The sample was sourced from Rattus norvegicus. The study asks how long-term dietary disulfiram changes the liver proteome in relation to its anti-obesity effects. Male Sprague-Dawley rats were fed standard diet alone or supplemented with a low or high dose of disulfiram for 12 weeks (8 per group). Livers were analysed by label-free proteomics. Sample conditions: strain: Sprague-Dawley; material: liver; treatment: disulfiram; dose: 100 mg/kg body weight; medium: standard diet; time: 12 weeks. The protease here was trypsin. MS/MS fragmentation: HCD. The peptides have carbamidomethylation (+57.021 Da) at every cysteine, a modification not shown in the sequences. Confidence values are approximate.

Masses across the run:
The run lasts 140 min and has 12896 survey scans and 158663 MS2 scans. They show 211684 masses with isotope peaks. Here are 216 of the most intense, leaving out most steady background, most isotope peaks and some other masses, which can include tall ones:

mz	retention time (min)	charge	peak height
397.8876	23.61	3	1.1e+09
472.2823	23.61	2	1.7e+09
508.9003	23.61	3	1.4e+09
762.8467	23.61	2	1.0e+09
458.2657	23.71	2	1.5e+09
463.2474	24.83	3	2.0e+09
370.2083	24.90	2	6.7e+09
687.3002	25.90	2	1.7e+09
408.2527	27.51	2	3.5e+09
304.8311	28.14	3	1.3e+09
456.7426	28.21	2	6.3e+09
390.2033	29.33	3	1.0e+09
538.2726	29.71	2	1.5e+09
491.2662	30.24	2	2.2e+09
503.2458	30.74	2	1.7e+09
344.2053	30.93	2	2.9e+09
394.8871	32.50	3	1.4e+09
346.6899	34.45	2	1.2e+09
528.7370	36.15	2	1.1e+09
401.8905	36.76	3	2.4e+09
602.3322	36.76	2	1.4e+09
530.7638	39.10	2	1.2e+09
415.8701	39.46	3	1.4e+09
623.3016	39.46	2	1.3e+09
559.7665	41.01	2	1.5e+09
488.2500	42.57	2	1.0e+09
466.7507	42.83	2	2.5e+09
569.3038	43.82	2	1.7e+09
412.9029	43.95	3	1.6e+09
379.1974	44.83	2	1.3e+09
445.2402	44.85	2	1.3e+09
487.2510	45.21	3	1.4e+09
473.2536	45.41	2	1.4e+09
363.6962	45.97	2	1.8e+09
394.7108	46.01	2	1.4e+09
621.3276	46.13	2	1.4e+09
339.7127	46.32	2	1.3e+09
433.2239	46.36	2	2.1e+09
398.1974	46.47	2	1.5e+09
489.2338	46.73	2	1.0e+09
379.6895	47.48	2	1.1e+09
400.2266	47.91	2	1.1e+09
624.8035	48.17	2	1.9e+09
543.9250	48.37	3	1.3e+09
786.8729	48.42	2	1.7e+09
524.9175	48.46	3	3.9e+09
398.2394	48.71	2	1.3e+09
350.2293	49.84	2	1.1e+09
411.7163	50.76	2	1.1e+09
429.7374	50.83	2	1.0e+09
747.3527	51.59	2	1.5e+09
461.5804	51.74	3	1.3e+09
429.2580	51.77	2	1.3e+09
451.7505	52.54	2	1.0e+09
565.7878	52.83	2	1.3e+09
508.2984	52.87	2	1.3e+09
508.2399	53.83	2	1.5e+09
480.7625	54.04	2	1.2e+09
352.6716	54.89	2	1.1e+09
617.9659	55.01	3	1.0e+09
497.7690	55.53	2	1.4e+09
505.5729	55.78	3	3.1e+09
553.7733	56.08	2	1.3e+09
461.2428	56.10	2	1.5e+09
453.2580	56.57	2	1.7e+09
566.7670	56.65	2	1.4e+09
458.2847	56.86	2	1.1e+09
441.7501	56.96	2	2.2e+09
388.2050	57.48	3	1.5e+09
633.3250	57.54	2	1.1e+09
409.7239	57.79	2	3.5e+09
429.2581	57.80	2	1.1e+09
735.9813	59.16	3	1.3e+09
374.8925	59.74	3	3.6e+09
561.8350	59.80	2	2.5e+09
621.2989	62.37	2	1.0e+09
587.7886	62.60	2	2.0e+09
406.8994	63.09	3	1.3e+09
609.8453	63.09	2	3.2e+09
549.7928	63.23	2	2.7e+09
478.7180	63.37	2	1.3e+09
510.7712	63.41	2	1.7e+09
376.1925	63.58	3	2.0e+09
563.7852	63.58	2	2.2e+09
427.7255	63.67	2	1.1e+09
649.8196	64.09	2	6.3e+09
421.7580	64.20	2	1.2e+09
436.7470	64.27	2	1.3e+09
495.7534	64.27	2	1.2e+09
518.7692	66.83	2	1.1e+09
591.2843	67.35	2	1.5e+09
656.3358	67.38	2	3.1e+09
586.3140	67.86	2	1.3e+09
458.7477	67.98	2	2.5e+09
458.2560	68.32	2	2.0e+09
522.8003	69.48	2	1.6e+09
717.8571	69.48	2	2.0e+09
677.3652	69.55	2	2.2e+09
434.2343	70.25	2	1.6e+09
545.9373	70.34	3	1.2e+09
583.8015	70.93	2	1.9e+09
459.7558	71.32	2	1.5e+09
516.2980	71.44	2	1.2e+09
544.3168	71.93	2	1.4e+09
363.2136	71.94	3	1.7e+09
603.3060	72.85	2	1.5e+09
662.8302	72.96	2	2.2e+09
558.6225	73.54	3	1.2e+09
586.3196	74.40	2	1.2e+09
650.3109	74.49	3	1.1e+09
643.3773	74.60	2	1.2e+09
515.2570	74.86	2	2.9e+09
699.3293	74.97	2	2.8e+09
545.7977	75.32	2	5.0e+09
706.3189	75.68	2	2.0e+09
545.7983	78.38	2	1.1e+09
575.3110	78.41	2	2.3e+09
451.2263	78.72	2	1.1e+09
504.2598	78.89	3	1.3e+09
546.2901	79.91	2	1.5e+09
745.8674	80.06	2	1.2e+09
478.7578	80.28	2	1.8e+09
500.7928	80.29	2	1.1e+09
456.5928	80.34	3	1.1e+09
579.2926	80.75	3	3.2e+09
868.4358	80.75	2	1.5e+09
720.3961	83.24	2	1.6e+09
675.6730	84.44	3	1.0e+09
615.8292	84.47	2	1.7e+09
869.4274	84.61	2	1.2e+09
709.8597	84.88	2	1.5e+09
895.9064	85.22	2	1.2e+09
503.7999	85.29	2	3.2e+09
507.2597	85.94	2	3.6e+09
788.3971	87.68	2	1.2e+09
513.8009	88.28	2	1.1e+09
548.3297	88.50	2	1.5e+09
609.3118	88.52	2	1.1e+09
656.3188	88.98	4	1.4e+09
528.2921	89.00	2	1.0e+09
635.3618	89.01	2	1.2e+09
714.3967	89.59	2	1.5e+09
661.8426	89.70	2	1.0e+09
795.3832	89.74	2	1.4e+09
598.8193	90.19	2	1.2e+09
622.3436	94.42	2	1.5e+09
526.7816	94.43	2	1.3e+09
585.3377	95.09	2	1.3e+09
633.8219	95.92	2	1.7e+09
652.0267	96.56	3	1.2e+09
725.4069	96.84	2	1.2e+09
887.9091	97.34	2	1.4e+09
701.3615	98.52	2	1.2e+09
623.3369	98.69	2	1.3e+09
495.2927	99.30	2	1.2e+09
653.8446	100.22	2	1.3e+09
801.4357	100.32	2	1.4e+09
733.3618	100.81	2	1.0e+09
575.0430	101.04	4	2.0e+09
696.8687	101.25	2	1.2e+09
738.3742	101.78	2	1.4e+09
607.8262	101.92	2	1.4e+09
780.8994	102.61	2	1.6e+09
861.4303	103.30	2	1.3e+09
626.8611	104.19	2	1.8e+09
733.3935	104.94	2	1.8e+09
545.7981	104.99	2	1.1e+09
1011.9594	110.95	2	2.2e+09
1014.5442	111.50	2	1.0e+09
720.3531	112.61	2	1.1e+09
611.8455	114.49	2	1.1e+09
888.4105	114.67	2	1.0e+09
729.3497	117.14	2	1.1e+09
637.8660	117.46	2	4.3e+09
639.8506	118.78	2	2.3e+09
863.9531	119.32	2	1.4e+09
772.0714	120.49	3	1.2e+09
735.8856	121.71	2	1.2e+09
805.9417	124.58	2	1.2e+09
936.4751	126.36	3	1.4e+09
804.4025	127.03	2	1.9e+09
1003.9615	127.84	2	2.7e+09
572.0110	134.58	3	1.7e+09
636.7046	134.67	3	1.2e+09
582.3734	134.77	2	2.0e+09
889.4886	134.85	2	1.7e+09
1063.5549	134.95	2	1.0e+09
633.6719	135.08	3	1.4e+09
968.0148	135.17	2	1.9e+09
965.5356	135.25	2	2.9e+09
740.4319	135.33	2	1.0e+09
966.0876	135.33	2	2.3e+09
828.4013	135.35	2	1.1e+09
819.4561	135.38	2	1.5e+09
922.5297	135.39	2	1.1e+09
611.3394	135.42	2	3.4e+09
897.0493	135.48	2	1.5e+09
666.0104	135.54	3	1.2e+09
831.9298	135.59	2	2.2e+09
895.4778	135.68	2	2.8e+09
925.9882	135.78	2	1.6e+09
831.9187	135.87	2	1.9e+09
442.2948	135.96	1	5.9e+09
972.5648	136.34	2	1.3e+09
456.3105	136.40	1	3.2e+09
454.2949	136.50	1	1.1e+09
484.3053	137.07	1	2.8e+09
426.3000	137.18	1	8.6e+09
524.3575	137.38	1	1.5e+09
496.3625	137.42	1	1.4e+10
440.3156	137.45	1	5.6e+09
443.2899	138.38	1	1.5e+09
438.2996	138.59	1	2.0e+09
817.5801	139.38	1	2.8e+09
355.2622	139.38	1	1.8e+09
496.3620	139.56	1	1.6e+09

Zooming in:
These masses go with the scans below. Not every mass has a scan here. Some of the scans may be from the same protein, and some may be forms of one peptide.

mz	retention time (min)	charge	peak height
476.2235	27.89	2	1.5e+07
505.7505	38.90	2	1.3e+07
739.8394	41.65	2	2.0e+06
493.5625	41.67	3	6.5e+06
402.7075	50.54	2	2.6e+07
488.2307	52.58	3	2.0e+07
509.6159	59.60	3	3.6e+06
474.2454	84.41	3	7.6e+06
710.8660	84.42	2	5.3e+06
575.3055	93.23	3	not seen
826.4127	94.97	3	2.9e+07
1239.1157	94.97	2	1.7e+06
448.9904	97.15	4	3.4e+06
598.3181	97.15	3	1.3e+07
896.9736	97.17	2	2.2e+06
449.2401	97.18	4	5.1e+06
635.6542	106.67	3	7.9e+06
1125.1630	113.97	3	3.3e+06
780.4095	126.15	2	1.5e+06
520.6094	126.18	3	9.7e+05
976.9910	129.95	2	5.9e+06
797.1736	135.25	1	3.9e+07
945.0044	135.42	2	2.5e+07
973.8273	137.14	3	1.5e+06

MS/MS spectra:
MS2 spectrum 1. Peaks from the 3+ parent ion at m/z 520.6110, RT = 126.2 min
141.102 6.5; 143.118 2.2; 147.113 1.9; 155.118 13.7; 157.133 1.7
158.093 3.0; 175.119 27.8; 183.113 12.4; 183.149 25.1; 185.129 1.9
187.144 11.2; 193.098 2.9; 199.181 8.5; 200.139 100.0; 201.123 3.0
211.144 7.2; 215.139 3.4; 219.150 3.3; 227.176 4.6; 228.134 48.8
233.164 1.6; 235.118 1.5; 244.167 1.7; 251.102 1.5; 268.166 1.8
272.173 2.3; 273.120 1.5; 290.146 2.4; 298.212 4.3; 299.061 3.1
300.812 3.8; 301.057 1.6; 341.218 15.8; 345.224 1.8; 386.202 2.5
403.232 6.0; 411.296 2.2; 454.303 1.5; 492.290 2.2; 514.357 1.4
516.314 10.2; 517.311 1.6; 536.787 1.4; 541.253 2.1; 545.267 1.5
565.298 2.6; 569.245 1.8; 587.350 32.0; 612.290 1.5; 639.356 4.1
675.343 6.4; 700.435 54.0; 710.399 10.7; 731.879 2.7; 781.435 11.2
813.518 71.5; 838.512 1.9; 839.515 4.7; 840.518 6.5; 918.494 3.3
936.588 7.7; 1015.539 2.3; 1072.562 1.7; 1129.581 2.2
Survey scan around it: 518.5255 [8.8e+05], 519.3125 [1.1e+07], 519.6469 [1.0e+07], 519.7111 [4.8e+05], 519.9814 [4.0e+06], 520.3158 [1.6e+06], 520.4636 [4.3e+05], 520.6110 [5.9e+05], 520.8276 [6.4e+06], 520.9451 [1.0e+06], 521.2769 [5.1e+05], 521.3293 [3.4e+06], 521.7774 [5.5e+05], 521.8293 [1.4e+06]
Interpretation: PLGYGGPHAAFFAVR, 99%
Source protein: Glycine cleavage system P protein (Gldc, D4A5Q9)
Peak assignments: 175.12: y_1, 183.15: a_2, 781.44: y_7, 710.40: y_6, 211.14: b_2, 675.34: y_13²⁺, 639.36: y_5, 918.49: y_8, 158.09: y_1-NH3, 731.88: y_14²⁺, 565.30: y_11²⁺, 1015.54: y_9, 1129.58: y_11, 492.29: y_4, 268.17: b_3, 345.22: y_3, 1072.56: y_10, 545.27: b_6, 536.79: y_10²⁺

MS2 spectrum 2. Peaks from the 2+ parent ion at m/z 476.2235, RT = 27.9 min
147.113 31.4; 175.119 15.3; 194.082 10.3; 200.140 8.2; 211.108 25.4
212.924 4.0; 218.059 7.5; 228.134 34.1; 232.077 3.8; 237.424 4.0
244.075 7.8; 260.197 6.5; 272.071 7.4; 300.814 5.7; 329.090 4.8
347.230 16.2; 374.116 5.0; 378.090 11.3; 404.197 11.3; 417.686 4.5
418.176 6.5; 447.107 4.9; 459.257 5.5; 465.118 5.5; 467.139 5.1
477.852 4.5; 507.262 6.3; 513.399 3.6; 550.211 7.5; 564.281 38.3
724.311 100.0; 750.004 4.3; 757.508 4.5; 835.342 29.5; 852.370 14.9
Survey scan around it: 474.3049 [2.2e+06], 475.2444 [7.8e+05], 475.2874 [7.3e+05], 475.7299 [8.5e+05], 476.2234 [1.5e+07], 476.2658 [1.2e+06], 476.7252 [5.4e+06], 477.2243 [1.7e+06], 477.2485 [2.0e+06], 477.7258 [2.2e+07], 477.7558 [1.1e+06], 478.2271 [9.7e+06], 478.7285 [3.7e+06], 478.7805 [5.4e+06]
Interpretation: VQCGCSLK, 99%
Source protein: Glycine cleavage system P protein (Gldc, D4A5Q9)
Peak assignments: 724.31: y_6, 564.28: y_5, 228.13: b_2, 147.11: y_1, 835.34: y_7-NH3, 211.11: b_2-NH3, 347.23: y_3, 852.37: y_7, 378.09: CGC internal, 200.14: a_2, 218.06: CG internal, 418.18: y_7-NH3²⁺, 260.20: y_2, 507.26: y_4, 417.69: y_7-H2O²⁺

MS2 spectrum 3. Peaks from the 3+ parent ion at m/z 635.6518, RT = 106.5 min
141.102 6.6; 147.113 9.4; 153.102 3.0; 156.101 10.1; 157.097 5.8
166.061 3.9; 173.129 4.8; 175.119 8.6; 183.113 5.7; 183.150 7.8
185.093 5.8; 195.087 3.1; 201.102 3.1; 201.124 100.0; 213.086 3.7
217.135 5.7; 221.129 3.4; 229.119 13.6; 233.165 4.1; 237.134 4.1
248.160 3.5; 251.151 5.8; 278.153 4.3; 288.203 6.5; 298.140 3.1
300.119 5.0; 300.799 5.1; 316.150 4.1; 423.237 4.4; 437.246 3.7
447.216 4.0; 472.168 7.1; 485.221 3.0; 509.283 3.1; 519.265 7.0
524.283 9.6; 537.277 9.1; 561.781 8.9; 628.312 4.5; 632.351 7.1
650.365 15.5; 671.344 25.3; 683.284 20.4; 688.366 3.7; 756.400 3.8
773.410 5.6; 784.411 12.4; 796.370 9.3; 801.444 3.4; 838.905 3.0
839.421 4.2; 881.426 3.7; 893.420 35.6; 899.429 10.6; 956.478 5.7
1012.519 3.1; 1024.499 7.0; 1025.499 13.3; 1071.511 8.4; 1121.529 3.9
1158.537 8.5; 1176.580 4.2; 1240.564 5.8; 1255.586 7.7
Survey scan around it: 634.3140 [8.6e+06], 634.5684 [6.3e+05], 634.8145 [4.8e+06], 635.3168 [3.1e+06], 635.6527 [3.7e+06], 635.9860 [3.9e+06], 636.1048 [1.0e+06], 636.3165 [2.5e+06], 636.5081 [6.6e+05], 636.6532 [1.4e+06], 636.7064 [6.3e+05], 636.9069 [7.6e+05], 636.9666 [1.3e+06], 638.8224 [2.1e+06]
Interpretation: IHGQTIPSDGDIFTFTR, 85%; or other, 15%
Source protein: Aldehyde dehydrogenase 1A1 (Aldh1a1, P51647)
Peak assignments: 671.34: y_5, 650.37: b_6, 524.28: y_4, 537.28: b_5, 175.12: y_1, 1158.54: y_10, 1071.51: y_9, 1255.59: y_11, 632.35: b_6-H2O, 472.17: PSDGD internal, 519.27: b_5-H2O, 251.15: b_2, 956.48: y_8, 300.12: PSD internal, 628.31: y_11²⁺, 423.24: y_3, 1121.53: b_11, 509.28: a_5

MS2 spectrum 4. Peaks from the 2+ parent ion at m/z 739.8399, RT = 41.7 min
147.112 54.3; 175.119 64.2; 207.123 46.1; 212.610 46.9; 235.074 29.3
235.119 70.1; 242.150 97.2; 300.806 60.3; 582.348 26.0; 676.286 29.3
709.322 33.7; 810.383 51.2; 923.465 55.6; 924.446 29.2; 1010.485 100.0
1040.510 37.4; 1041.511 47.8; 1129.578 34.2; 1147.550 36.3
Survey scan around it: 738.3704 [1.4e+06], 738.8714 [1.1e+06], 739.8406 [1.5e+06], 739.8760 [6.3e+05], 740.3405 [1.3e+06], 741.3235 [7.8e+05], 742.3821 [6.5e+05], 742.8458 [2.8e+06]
Interpretation: M(ox)SPHSLTCVTSSR, 99%
Source protein: Glycine cleavage system P protein (Gldc, D4A5Q9)
Peak assignments: 1010.49: y_9, 175.12: y_1, 923.47: y_8, 810.38: y_7, 1147.55: y_10, 709.32: y_6, 235.07: b_2

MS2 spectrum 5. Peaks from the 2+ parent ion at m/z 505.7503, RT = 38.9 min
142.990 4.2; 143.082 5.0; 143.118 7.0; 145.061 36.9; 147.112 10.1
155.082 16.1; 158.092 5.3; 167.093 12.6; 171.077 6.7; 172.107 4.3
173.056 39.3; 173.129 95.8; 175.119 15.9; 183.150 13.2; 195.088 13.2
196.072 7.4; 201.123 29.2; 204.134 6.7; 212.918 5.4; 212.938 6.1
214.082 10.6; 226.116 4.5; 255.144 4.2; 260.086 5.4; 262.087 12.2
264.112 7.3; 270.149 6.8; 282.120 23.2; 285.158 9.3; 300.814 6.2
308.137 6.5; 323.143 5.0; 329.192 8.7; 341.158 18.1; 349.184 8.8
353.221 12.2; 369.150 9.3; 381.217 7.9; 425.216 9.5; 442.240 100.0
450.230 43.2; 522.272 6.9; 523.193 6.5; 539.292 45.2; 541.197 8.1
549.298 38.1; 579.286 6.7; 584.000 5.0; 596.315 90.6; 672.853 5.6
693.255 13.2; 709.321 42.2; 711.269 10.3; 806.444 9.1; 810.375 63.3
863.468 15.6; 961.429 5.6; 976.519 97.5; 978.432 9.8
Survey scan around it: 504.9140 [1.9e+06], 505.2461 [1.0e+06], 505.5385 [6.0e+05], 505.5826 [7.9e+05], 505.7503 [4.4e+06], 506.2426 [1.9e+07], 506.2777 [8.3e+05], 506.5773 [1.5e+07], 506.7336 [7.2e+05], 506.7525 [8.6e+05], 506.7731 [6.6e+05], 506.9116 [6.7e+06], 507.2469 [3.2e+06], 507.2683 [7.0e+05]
Compared with scan 4, the neutral mass is about 468.18 Da lighter. Shared peaks include that scan's y_1, y_6 and y_7.
Interpretation: SLTCVTSSR, 99%
Source protein: Glycine cleavage system P protein (Gldc, D4A5Q9)
Peak assignments: 173.13: a_2, 810.38: y_7, 450.23: y_4, 709.32: y_6, 549.30: y_5, 201.12: b_2, 175.12: y_1, 349.18: y_3, 158.09: y_1-NH3

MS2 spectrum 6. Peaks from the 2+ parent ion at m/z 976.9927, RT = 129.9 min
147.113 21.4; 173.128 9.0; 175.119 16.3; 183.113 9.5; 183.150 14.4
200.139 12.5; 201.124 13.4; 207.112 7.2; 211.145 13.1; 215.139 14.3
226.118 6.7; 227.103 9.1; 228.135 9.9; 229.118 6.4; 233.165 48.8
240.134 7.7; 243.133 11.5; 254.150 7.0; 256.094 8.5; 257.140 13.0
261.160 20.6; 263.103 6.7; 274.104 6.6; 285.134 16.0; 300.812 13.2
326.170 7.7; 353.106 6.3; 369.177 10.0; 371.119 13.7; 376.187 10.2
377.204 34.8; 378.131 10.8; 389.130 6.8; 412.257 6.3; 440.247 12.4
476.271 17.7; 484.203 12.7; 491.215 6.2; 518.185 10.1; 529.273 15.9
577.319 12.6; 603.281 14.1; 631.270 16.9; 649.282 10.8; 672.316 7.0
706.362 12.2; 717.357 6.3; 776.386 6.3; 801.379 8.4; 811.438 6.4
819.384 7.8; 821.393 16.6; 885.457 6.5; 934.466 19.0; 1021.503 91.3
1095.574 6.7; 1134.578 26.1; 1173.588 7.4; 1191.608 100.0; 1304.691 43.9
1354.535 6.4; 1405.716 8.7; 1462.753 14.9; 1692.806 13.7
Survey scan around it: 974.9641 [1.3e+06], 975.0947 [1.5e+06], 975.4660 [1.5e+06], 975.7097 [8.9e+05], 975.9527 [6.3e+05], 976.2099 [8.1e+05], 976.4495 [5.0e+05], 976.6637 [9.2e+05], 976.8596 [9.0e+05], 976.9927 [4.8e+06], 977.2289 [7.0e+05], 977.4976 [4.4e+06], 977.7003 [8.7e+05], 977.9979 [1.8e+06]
Interpretation: LFDDGTLGISLDETVTEK, 99%
Source protein: Glycine cleavage system P protein (Gldc, D4A5Q9)
Peak assignments: 1191.61: y_11, 1021.50: y_9, 233.17: a_2, 1304.69: y_12, 377.20: y_3, 1134.58: y_10, 147.11: y_1, 261.16: b_2, 934.47: y_8, 476.27: y_4, 631.27: b_6-H2O, 821.39: y_7, 1462.75: y_14, 215.14: TL internal, 1692.81: y_16, 201.12: IS internal, 577.32: y_5, 706.36: y_6, 378.13: FDD internal, 649.28: b_6, 376.19: b_3, 183.11: IS-H2O internal, 173.13: IS-CO internal, 256.09: DGT-H2O internal, 801.38: b_8-H2O, 819.38: b_8, 1173.59: y_11-H2O, 389.13: DDGT internal, 263.10: FD internal, 274.10: DGT internal, 229.12: LD internal, 491.22: b_4

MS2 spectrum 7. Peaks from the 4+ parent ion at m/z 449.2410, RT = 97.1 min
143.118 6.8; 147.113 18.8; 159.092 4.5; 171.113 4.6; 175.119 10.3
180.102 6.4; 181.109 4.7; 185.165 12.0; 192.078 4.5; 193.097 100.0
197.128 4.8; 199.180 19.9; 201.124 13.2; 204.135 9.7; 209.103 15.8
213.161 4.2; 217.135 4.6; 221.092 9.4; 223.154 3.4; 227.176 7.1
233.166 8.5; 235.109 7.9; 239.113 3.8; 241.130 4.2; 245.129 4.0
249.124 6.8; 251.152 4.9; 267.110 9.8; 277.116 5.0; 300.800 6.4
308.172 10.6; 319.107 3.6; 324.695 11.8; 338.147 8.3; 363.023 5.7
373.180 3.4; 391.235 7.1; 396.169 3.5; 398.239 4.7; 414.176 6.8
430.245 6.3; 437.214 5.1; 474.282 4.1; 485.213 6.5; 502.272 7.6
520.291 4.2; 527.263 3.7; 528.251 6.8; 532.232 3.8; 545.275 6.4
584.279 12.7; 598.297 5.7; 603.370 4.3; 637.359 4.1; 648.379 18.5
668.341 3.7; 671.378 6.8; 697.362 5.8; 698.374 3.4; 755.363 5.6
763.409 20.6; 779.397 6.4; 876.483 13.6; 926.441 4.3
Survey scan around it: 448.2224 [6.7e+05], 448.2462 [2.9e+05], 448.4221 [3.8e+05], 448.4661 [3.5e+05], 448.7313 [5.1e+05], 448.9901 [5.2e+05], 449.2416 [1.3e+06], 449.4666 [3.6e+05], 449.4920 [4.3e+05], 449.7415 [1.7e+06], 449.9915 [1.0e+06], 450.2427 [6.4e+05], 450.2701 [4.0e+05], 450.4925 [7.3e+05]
Interpretation: GYVAHEFILDTRPFK as its M+1 isotope, 99%
Source protein: Glycine cleavage system P protein (Gldc, D4A5Q9)
Peak assignments: 193.10: a_2, 763.41: y_6, 147.11: y_1, 648.38: y_5, 876.48: y_7, 324.70: y_5²⁺, 308.17: VAH internal, 221.09: b_2, 338.15: AHE internal, 391.24: y_3, 414.18: HEF internal, 528.25: b_5, 485.21: AHEF internal, 430.25: y_7-NH3²⁺, 437.21: VAHE internal, 527.26: HEFI internal, 396.17: HEF-H2O internal, 373.18: b_4-H2O

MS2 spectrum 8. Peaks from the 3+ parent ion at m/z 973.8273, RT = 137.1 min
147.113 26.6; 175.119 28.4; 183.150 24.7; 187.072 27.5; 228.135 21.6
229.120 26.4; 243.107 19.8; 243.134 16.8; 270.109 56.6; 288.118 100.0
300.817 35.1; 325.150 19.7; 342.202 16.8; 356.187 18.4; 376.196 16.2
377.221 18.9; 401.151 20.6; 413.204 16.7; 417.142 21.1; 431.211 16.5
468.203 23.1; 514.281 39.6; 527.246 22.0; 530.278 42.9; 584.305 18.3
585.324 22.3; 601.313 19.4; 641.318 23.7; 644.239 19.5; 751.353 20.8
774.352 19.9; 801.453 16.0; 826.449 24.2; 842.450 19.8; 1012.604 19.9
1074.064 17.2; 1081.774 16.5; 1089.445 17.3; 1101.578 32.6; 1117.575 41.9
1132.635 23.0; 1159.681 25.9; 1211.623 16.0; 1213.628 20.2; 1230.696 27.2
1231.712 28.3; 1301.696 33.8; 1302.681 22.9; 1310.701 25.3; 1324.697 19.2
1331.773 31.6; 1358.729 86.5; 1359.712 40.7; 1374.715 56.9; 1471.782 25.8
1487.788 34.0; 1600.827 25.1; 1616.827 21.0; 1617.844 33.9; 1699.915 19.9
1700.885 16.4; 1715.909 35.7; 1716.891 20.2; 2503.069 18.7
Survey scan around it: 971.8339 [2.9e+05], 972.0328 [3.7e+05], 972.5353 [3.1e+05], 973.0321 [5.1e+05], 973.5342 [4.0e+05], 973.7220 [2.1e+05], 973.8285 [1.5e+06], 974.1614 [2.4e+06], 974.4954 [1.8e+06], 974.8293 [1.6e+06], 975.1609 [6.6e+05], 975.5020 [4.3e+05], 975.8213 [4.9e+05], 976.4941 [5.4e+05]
Interpretation: ADTMQNIESTIVELGSIFQQLAHM(ox)VK, 70%; or ADTM(ox)QNIESTIVELGSIFQQLAHMVK, 20%
Source protein: Syntaxin-5 (Stx5, Q08851)
Peak assignments under the best match: 288.12: b_3, 1374.72: y_12, 270.11: b_3-H2O, 530.28: y_4, 1117.58: y_9, 1715.91: y_15, 1487.79: y_13, 1617.84: y_14 isotope, 187.07: b_2, 147.11: y_1, 1616.83: y_14, 401.15: b_4-H2O, 1213.63: y_10-NH3, 774.35: b_7, 842.45: y_7, 644.24: b_6-NH3, 601.31: y_5, 342.20: IVE internal, 431.21: IEST internal, 376.20: y_3-NH3

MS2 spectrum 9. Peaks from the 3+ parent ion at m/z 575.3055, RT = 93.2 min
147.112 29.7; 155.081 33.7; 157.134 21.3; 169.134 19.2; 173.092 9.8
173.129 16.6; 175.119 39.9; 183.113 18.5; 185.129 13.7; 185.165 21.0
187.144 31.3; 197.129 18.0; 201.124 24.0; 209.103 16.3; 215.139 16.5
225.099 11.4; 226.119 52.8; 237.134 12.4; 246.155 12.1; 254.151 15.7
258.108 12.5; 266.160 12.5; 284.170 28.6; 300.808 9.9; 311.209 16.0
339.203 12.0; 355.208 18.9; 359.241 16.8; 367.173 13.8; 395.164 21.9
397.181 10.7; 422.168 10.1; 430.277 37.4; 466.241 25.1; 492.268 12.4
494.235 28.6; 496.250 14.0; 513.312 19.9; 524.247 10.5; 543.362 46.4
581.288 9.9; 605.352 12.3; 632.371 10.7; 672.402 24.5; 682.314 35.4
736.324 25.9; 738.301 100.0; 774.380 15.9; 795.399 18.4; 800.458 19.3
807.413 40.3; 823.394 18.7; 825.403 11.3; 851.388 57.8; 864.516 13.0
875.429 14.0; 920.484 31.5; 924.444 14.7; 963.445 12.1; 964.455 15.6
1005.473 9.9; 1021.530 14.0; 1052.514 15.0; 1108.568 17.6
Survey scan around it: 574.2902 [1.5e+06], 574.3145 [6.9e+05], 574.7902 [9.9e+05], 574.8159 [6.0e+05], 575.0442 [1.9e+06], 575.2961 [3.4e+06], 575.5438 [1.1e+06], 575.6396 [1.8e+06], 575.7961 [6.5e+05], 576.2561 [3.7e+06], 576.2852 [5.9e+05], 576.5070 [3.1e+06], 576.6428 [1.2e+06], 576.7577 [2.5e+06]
Interpretation: ATSHVGEIEQELALAR, 99%
Source protein: CAP-Gly domain-containing linker protein 1 (Clip1, Q9JK25)
Peak assignments: 543.36: y_5, 175.12: y_1, 430.28: y_4, 682.31: b_7, 155.08: b_2-H2O, 672.40: y_6, 800.46: y_7, 795.40: b_8, 359.24: y_3, 1052.51: b_10, 924.44: b_9, 496.25: b_5, 246.16: y_2, 397.18: b_4, 173.09: b_2
Another precursor seems to contribute: AADHVEDLPGALSTLSDLHAHK (4+), giving 147.11: y_1, 258.11: b_3, 284.17: y_2, 355.21: y_3, 395.16: b_4, 492.27: y_4, 494.24: b_5, 605.35: y_5, 738.30: b_7, 807.41: y_7, 851.39: b_8, 1108.57: y_10

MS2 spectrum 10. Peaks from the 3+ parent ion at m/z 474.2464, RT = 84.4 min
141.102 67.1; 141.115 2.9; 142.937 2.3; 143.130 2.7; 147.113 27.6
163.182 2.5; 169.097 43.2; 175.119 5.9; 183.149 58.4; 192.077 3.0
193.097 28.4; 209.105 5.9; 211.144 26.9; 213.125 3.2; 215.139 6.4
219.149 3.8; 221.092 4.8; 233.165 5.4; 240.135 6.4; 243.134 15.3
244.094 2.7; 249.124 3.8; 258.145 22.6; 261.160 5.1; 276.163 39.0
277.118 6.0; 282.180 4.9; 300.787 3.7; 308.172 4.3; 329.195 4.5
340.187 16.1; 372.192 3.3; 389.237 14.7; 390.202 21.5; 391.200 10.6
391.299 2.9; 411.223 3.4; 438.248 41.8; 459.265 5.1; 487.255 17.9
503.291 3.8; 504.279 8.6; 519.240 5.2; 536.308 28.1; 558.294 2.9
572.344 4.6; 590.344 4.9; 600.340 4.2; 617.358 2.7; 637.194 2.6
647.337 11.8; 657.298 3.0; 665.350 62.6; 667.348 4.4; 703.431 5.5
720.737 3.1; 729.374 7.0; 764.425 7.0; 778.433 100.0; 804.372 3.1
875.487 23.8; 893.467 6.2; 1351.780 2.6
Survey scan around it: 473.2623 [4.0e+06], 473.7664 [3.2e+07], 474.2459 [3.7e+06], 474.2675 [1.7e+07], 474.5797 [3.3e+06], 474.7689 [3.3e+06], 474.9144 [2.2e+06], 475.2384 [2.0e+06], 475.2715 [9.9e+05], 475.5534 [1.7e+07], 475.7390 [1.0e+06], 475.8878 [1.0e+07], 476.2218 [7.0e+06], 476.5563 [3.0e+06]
Interpretation: GYVAHEFILDTR, 99%
Source protein: Glycine cleavage system P protein (Gldc, D4A5Q9)
Peak assignments: 276.16: y_2, 193.10: a_2, 487.26: y_4-NH3, 391.20: b_4, 504.28: y_4, 764.43: y_6, 893.47: y_7, 175.12: y_1, 221.09: b_2, 600.34: y_5-NH3, 804.37: b_7, 657.30: b_6, 617.36: y_5

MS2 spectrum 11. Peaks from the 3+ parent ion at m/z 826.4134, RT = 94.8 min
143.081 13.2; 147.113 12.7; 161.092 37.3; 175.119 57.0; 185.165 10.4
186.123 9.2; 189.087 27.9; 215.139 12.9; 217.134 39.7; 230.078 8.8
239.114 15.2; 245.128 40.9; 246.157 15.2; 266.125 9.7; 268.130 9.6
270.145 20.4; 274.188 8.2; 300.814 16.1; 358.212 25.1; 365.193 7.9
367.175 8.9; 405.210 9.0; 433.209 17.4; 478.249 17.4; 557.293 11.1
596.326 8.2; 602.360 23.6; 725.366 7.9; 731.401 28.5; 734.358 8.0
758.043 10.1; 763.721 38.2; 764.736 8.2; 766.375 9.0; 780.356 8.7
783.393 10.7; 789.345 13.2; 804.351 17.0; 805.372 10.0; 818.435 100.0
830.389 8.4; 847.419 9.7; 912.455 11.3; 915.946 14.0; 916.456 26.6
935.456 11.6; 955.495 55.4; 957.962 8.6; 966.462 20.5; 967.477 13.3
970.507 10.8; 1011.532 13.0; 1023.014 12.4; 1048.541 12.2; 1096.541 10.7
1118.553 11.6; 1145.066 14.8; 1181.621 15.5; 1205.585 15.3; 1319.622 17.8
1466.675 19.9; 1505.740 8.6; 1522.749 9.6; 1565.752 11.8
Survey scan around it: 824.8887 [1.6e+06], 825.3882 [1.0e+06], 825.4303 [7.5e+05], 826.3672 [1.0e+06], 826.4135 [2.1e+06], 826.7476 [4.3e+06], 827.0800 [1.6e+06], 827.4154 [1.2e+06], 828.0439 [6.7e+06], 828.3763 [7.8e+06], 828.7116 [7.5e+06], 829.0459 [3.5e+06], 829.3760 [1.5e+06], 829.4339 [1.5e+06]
Interpretation: TSPFLTHQVFNSYHSETNLVR, 99%
Source protein: Glycine cleavage system P protein (Gldc, D4A5Q9)
Peak assignments: 818.44: y_7, 175.12: y_1, 955.50: y_8, 245.13: PF internal, 217.13: PF-CO internal, 763.72: y_19³⁺, 161.09: a_2, 731.40: y_6, 189.09: b_2, 358.21: PFL internal, 602.36: y_5, 966.46: y_16²⁺, 1466.68: y_12, 1319.62: y_11, 478.25: y_8²⁺, 433.21: b_4, 1205.59: y_10, 239.11: TH internal, 1145.07: y_19²⁺, 915.95: y_15²⁺, 1011.53: b_9, 215.14: LT internal, 1023.01: y_17²⁺, 1565.75: y_13, 1118.55: y_9, 912.46: b_8, 783.39: y_13²⁺, 1096.54: y_18²⁺, 847.42: y_14²⁺, 266.13: HQ internal, 1522.75: b_13, 268.13: b_3-H2O, 766.38: b_7-H2O, 405.21: a_4, 957.96: y_16-NH3²⁺, 830.39: b_14²⁺, 274.19: y_2, 365.19: HQV internal

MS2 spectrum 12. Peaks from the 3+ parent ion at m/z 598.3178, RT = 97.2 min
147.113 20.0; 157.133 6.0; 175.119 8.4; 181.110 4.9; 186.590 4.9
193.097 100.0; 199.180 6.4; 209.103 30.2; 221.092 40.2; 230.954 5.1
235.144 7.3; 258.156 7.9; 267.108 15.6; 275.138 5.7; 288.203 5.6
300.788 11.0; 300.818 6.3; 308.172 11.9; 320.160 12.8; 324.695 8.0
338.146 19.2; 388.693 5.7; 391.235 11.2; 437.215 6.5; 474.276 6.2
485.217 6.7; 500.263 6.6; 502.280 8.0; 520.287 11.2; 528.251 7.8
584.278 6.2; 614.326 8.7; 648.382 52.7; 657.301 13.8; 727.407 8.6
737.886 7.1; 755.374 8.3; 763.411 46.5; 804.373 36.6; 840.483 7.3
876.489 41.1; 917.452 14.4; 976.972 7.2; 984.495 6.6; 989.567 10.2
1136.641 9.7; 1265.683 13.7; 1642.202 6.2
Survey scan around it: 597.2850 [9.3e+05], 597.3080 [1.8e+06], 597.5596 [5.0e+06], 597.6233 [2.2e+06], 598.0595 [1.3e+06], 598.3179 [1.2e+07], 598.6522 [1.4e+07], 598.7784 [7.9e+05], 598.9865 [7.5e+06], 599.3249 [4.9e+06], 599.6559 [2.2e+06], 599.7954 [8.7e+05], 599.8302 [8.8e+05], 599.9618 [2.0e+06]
Against scan 10, this peptide measures about 372.21 Da heavier. The peaks in common include scan 10's b_2, b_6 and b_7. Moved by the same mass: scan 10's y_2 to 648.38 (y_5 here), y_4 to 876.49 (y_7 here), y_5 to 989.57 (y_8 here), y_6 to 1136.64 (y_9 here), y_7 to 1265.68 (y_10 here).
Interpretation: GYVAHEFILDTRPFK, 99%
Source protein: Glycine cleavage system P protein (Gldc, D4A5Q9)
Peak assignments: 193.10: a_2, 648.38: y_5, 763.41: y_6, 876.49: y_7, 221.09: b_2, 804.37: b_7, 209.10: AH internal, 147.11: y_1, 338.15: AHE internal, 267.11: HE internal, 917.45: b_8, 657.30: b_6, 1265.68: y_10, 320.16: b_3, 308.17: VAH internal, 391.24: y_3, 989.57: y_8, 1136.64: y_9, 324.70: y_5²⁺, 502.28: TRPF internal, 258.16: TR internal, 528.25: b_5, 485.22: AHEF internal, 500.26: a_5, 437.22: VAHE internal, 181.11: AH-CO internal

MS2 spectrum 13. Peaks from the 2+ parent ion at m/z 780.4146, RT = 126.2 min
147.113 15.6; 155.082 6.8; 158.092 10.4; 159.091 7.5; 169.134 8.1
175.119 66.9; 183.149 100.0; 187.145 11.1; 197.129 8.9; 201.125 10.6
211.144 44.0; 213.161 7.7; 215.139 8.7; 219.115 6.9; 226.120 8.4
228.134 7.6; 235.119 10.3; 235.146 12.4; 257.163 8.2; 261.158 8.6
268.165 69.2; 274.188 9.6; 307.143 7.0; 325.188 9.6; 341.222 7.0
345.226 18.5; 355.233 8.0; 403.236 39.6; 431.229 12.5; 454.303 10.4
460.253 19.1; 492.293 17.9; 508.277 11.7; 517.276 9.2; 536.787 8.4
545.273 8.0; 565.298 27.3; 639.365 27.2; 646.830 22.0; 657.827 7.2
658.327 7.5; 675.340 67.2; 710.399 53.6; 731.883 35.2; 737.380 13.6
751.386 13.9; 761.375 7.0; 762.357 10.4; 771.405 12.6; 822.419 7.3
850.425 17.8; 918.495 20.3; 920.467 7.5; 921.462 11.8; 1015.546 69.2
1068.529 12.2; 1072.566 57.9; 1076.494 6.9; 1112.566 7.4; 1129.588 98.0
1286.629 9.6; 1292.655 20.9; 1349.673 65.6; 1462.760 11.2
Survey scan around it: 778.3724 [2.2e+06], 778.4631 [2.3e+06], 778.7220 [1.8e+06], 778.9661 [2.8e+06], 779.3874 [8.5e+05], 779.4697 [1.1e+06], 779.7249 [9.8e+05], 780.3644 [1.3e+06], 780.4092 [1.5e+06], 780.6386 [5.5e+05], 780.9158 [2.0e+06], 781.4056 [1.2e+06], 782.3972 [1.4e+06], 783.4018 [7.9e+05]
The same neutral mass as scan 1, in a different charge state and at about the same time. The peaks in common include that scan's y_8, y_9, y_10, y_10²⁺, y_11, y_11²⁺, y_13²⁺ and y_14²⁺.
Interpretation: PLGYGGPHAAFFAVR, 90%
Source protein: Glycine cleavage system P protein (Gldc, D4A5Q9)
Peak assignments: 183.15: a_2, 1129.59: y_11, 268.17: b_3, 1015.55: y_9, 675.34: y_13²⁺, 175.12: y_1, 1349.67: y_13, 1072.57: y_10, 710.40: y_6, 211.14: b_2, 403.24: a_4, 731.88: y_14²⁺, 565.30: y_11²⁺, 639.37: y_5, 646.83: y_12²⁺, 1292.66: y_12, 918.50: y_8, 345.23: y_3, 492.29: y_4, 850.43: b_9, 771.41: precursor-H2O²⁺, 431.23: b_4, 1068.53: b_11, 921.46: b_10, 508.28: y_9²⁺, 1462.76: y_14, 158.09: y_1-NH3, 235.12: PH internal, 274.19: y_2, 1286.63: b_13, 517.28: a_6, 536.79: y_10²⁺, 257.16: y_2-NH3, 545.27: b_6, 1112.57: y_11-NH3, 761.38: b_8-H2O, 219.12: AF internal, 155.08: GP internal

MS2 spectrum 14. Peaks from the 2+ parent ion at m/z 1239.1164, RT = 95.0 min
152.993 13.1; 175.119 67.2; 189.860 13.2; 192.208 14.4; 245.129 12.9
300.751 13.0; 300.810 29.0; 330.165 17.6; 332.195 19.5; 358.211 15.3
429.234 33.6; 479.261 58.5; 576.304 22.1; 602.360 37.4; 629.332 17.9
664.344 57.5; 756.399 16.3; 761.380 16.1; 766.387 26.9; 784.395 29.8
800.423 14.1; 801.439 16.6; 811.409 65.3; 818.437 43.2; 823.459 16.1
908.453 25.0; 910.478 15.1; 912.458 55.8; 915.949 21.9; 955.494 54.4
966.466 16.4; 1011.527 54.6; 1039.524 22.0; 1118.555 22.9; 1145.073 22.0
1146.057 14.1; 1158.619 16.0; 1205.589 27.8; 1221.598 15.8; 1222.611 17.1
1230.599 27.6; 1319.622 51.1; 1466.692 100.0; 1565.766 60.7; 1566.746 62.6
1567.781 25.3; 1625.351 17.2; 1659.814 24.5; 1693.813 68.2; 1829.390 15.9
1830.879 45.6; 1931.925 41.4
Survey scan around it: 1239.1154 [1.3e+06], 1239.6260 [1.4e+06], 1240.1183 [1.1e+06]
The same neutral mass as scan 11, at another charge and at about the same time. Shared peaks include that scan's y_9, y_10, y_11, y_12, y_13, y_15²⁺, y_16²⁺ and y_19²⁺.
Interpretation: TSPFLTHQVFNSYHSETNLVR, 99%
Source protein: Glycine cleavage system P protein (Gldc, D4A5Q9)
Peak assignments: 1466.69: y_12, 1693.81: y_14, 175.12: y_1, 1565.77: y_13, 912.46: b_8, 1011.53: b_9, 955.49: y_8, 1319.62: y_11, 1830.88: y_15, 818.44: y_7, 1931.93: y_16, 602.36: y_5, 784.40: b_7, 1205.59: y_10, 1230.60: precursor-NH3²⁺, 766.39: b_7-H2O, 1659.81: b_14, 1118.56: y_9, 1145.07: y_19²⁺, 915.95: y_15²⁺, 629.33: b_6-H2O, 966.47: y_16²⁺, 756.40: a_7, 358.21: PFL internal, 800.42: y_7-H2O, 245.13: PF internal

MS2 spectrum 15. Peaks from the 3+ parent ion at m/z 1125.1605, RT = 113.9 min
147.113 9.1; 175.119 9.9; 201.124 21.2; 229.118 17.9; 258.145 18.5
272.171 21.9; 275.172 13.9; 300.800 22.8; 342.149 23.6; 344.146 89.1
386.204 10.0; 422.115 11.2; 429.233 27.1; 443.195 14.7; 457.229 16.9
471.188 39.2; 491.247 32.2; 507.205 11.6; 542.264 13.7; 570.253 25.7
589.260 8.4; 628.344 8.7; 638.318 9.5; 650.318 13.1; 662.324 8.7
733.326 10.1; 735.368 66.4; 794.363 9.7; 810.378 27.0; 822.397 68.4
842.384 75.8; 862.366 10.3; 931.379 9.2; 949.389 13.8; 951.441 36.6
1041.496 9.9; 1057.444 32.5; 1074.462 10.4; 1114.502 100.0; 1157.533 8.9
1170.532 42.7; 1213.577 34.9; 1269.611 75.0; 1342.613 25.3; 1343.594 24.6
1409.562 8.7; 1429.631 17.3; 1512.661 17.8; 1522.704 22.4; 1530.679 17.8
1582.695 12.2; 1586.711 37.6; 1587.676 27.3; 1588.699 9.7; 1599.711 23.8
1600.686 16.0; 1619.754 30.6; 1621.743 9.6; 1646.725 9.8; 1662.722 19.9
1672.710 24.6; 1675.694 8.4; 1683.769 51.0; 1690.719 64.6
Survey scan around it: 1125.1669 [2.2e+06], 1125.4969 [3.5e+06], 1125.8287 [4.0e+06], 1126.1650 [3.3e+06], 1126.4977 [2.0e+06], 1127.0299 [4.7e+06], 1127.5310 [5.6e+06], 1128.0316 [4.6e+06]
Interpretation: IDDIYGDQHLVCTCPPM(ox)EVYESPFSEQK, 99%
Source protein: Glycine cleavage system P protein (Gldc, D4A5Q9)
Peak assignments: 1114.50: y_9, 344.15: b_3, 842.38: y_14²⁺, 1269.61: b_11, 822.40: y_7, 735.37: y_6, 1690.72: b_14, 1683.77: y_14, 1170.53: b_10, 471.19: PPM(ox)E internal, 1586.71: y_13, 951.44: y_8, 1213.58: y_10, 1057.44: b_9, 491.25: y_4, 1619.75: y_14-CH4SO, 429.23: a_4, 810.38: y_14-CH4SO²⁺, 1342.61: y_11, 1672.71: b_14-H2O, 342.15: PPM(ox) internal, 1522.70: y_13-CH4SO, 201.12: a_2, 1662.72: a_14, 258.15: y_2-NH3, 229.12: b_2, 1512.66: b_13-H2O, 1530.68: b_13, 1429.63: b_12, 457.23: b_4, 275.17: y_2, 507.21: DDIY internal, 422.12: CTC internal, 733.33: PPM(ox)EVY internal, 386.20: y_3-H2O, 638.32: y_5, 147.11: y_1, 589.26: PFSEQ internal

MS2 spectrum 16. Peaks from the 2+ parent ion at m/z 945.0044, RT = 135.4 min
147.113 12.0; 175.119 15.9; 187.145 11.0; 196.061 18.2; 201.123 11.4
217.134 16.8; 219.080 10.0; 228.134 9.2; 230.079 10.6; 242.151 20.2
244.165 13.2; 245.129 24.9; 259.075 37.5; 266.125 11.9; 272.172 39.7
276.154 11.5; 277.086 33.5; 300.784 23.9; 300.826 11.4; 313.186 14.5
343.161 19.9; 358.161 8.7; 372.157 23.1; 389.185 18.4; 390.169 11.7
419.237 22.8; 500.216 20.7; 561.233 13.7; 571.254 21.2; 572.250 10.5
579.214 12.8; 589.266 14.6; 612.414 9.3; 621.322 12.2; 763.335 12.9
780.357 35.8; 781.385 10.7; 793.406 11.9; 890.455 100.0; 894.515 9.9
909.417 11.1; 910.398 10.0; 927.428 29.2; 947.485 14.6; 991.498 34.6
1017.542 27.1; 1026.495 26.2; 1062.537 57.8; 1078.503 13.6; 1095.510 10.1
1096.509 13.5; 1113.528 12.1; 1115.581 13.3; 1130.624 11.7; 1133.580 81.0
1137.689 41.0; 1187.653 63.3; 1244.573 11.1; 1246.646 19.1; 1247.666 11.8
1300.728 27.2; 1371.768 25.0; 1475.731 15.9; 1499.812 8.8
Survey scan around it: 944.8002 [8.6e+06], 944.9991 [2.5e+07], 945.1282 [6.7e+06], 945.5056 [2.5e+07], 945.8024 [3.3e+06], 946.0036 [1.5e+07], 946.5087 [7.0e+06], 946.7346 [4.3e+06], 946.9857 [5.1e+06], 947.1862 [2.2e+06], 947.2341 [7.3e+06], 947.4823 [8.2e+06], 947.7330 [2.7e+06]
Interpretation: EM(ox)LQALGLASIDELIEK, 99%
Source protein: Glycine cleavage system P protein (Gldc, D4A5Q9)
Peak assignments: 1187.65: y_11, 259.08: b_2-H2O, 277.09: b_2, 1300.73: y_12, 1017.54: y_9, 1371.77: y_13, 372.16: b_3-H2O, 571.25: b_5-H2O, 500.22: b_4-H2O, 242.15: ALG internal, 389.19: M(ox)LQ internal, 589.27: b_5, 313.19: LQA internal, 147.11: y_1, 390.17: b_3, 1130.62: y_10, 276.15: y_2, 1499.81: y_14, 358.16: IDE internal

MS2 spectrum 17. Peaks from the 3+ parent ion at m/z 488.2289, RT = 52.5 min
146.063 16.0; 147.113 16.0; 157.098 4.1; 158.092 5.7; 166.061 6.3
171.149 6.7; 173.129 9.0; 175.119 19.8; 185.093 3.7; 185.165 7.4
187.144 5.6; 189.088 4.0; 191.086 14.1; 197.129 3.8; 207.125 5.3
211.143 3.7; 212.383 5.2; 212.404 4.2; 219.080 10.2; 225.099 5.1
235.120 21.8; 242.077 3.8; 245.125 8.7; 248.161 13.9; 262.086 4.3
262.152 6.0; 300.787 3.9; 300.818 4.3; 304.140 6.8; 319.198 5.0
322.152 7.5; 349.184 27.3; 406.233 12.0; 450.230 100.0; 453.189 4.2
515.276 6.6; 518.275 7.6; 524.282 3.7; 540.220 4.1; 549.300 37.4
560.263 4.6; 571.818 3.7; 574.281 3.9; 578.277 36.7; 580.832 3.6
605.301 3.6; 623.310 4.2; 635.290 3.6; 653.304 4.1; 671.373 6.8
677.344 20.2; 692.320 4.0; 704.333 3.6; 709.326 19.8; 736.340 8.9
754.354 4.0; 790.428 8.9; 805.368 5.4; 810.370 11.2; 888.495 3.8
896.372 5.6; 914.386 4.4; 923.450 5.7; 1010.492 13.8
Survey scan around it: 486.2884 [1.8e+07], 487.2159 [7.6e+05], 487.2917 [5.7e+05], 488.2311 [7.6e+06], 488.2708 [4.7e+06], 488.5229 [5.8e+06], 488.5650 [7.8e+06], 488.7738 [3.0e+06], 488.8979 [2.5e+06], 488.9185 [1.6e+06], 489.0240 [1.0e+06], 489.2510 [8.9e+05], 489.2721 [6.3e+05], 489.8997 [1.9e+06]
Compared with scan 4, the neutral mass is about 16.00 Da lighter. Shared peaks include that scan's y_1, y_6, y_7, y_8 and y_9. Moved by the same mass: scan 4's b_2 to 219.08.
Interpretation: MSPHSLTCVTSSR, 99%
Source protein: Glycine cleavage system P protein (Gldc, D4A5Q9)
Peak assignments: 450.23: y_4, 549.30: y_5, 349.18: y_3, 235.12: PH internal, 709.33: y_6, 175.12: y_1, 191.09: a_2, 1010.49: y_9, 810.37: y_7, 219.08: b_2, 736.34: b_7-H2O, 245.13: y_2-NH3, 322.15: SPH internal, 304.14: SPH-H2O internal, 262.15: y_2, 923.45: y_8, 158.09: y_1-NH3, 896.37: b_8-H2O, 207.13: PH-CO internal, 225.10: HS internal, 914.39: b_8, 262.09: TC internal, 453.19: b_4, 157.10: SP-CO internal, 540.22: b_5, 653.30: b_6, 754.35: b_7, 189.09: TS internal, 574.28: y_10²⁺, 185.09: SP internal, 635.29: b_6-H2O
Another precursor seems to contribute: KVLEHTTHTLLVGDSATK (4+), giving 147.11: y_1, 248.16: y_2, 319.20: y_3, 578.28: y_6, 677.34: y_7, 790.43: y_8

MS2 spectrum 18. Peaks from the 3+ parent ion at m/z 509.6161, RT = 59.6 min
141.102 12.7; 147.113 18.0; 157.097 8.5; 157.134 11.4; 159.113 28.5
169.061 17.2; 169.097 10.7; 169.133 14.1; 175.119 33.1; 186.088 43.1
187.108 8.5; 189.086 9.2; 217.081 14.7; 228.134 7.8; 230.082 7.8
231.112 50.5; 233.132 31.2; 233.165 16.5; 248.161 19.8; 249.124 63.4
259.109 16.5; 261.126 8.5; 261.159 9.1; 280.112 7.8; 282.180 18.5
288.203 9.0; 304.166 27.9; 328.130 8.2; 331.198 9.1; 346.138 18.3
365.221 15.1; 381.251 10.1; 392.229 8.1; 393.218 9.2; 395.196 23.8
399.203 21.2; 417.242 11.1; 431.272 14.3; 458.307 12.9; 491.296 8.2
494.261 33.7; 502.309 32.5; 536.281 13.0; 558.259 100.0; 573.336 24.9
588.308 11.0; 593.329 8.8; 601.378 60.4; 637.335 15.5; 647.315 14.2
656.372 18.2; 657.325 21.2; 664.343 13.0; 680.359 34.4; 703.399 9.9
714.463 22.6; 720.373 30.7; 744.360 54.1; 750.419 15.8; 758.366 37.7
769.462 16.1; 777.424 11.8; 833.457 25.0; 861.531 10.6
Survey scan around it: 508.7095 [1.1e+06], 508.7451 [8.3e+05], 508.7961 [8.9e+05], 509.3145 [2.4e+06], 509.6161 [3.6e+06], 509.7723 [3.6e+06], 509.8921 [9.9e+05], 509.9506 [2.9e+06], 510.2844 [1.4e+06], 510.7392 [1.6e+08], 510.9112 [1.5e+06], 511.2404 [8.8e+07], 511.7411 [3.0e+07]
Interpretation: IKHEEILQNFQK, 90%
Source protein: CAP-Gly domain-containing linker protein 1 (Clip1, Q9JK25)
Peak assignments: 147.11: y_1, 750.42: b_6, 637.34: b_5, 647.32: y_5-NH3, 536.28: y_4, 664.34: y_5, 777.42: y_6
Another precursor seems to contribute: GQIM(ox)DAVIR (2+), giving 175.12: y_1, 186.09: b_2, 288.20: y_2, 458.31: y_4, 573.34: y_5, 720.37: y_6, 833.46: y_7

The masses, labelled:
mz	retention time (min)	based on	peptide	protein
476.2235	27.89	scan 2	VQCGCSLK	Gldc
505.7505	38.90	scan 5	SLTCVTSSR	Gldc
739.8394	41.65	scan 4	M(ox)SPHSLTCVTSSR	Gldc
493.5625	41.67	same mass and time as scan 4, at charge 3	M(ox)SPHSLTCVTSSR	Gldc
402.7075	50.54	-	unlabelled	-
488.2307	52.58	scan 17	MSPHSLTCVTSSR	Gldc
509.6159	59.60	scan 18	IKHEEILQNFQK	Clip1
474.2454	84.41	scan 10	GYVAHEFILDTR	Gldc
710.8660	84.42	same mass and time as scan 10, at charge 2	GYVAHEFILDTR	Gldc
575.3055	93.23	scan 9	ATSHVGEIEQELALAR	Clip1
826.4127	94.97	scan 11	TSPFLTHQVFNSYHSETNLVR	Gldc
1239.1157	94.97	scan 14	TSPFLTHQVFNSYHSETNLVR	Gldc
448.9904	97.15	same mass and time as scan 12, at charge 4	GYVAHEFILDTRPFK	Gldc
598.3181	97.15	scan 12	GYVAHEFILDTRPFK	Gldc
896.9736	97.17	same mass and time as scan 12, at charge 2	GYVAHEFILDTRPFK	Gldc
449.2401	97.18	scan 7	GYVAHEFILDTRPFK as its M+1 isotope	Gldc
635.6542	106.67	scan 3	IHGQTIPSDGDIFTFTR	Aldh1a1
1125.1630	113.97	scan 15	IDDIYGDQHLVCTCPPM(ox)EVYESPFSEQK	Gldc
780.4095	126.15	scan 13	PLGYGGPHAAFFAVR	Gldc
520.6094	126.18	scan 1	PLGYGGPHAAFFAVR	Gldc
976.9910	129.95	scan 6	LFDDGTLGISLDETVTEK	Gldc
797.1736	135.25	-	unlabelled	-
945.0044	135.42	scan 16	EM(ox)LQALGLASIDELIEK	Gldc
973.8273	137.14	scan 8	ADTMQNIESTIVELGSIFQQLAHM(ox)VK (site uncertain)	Stx5

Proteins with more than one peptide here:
- Scans 1, 2, 4, 5, 6, 7, 10, 11, 12, 13, 14, 15, 16 and 17: 10 peptides of Glycine cleavage system P protein (Gldc, D4A5Q9). These scans cover residues 81-97, 327-341, 444-451, 466-483, 520-540, 776-790, 866-878 and 908-935 of its 939 residues.
- Scans 9 and 18: 2 peptides of CAP-Gly domain-containing linker protein 1 (Clip1, Q9JK25). These scans cover residues 380-395 and 911-922 of its 1320 residues.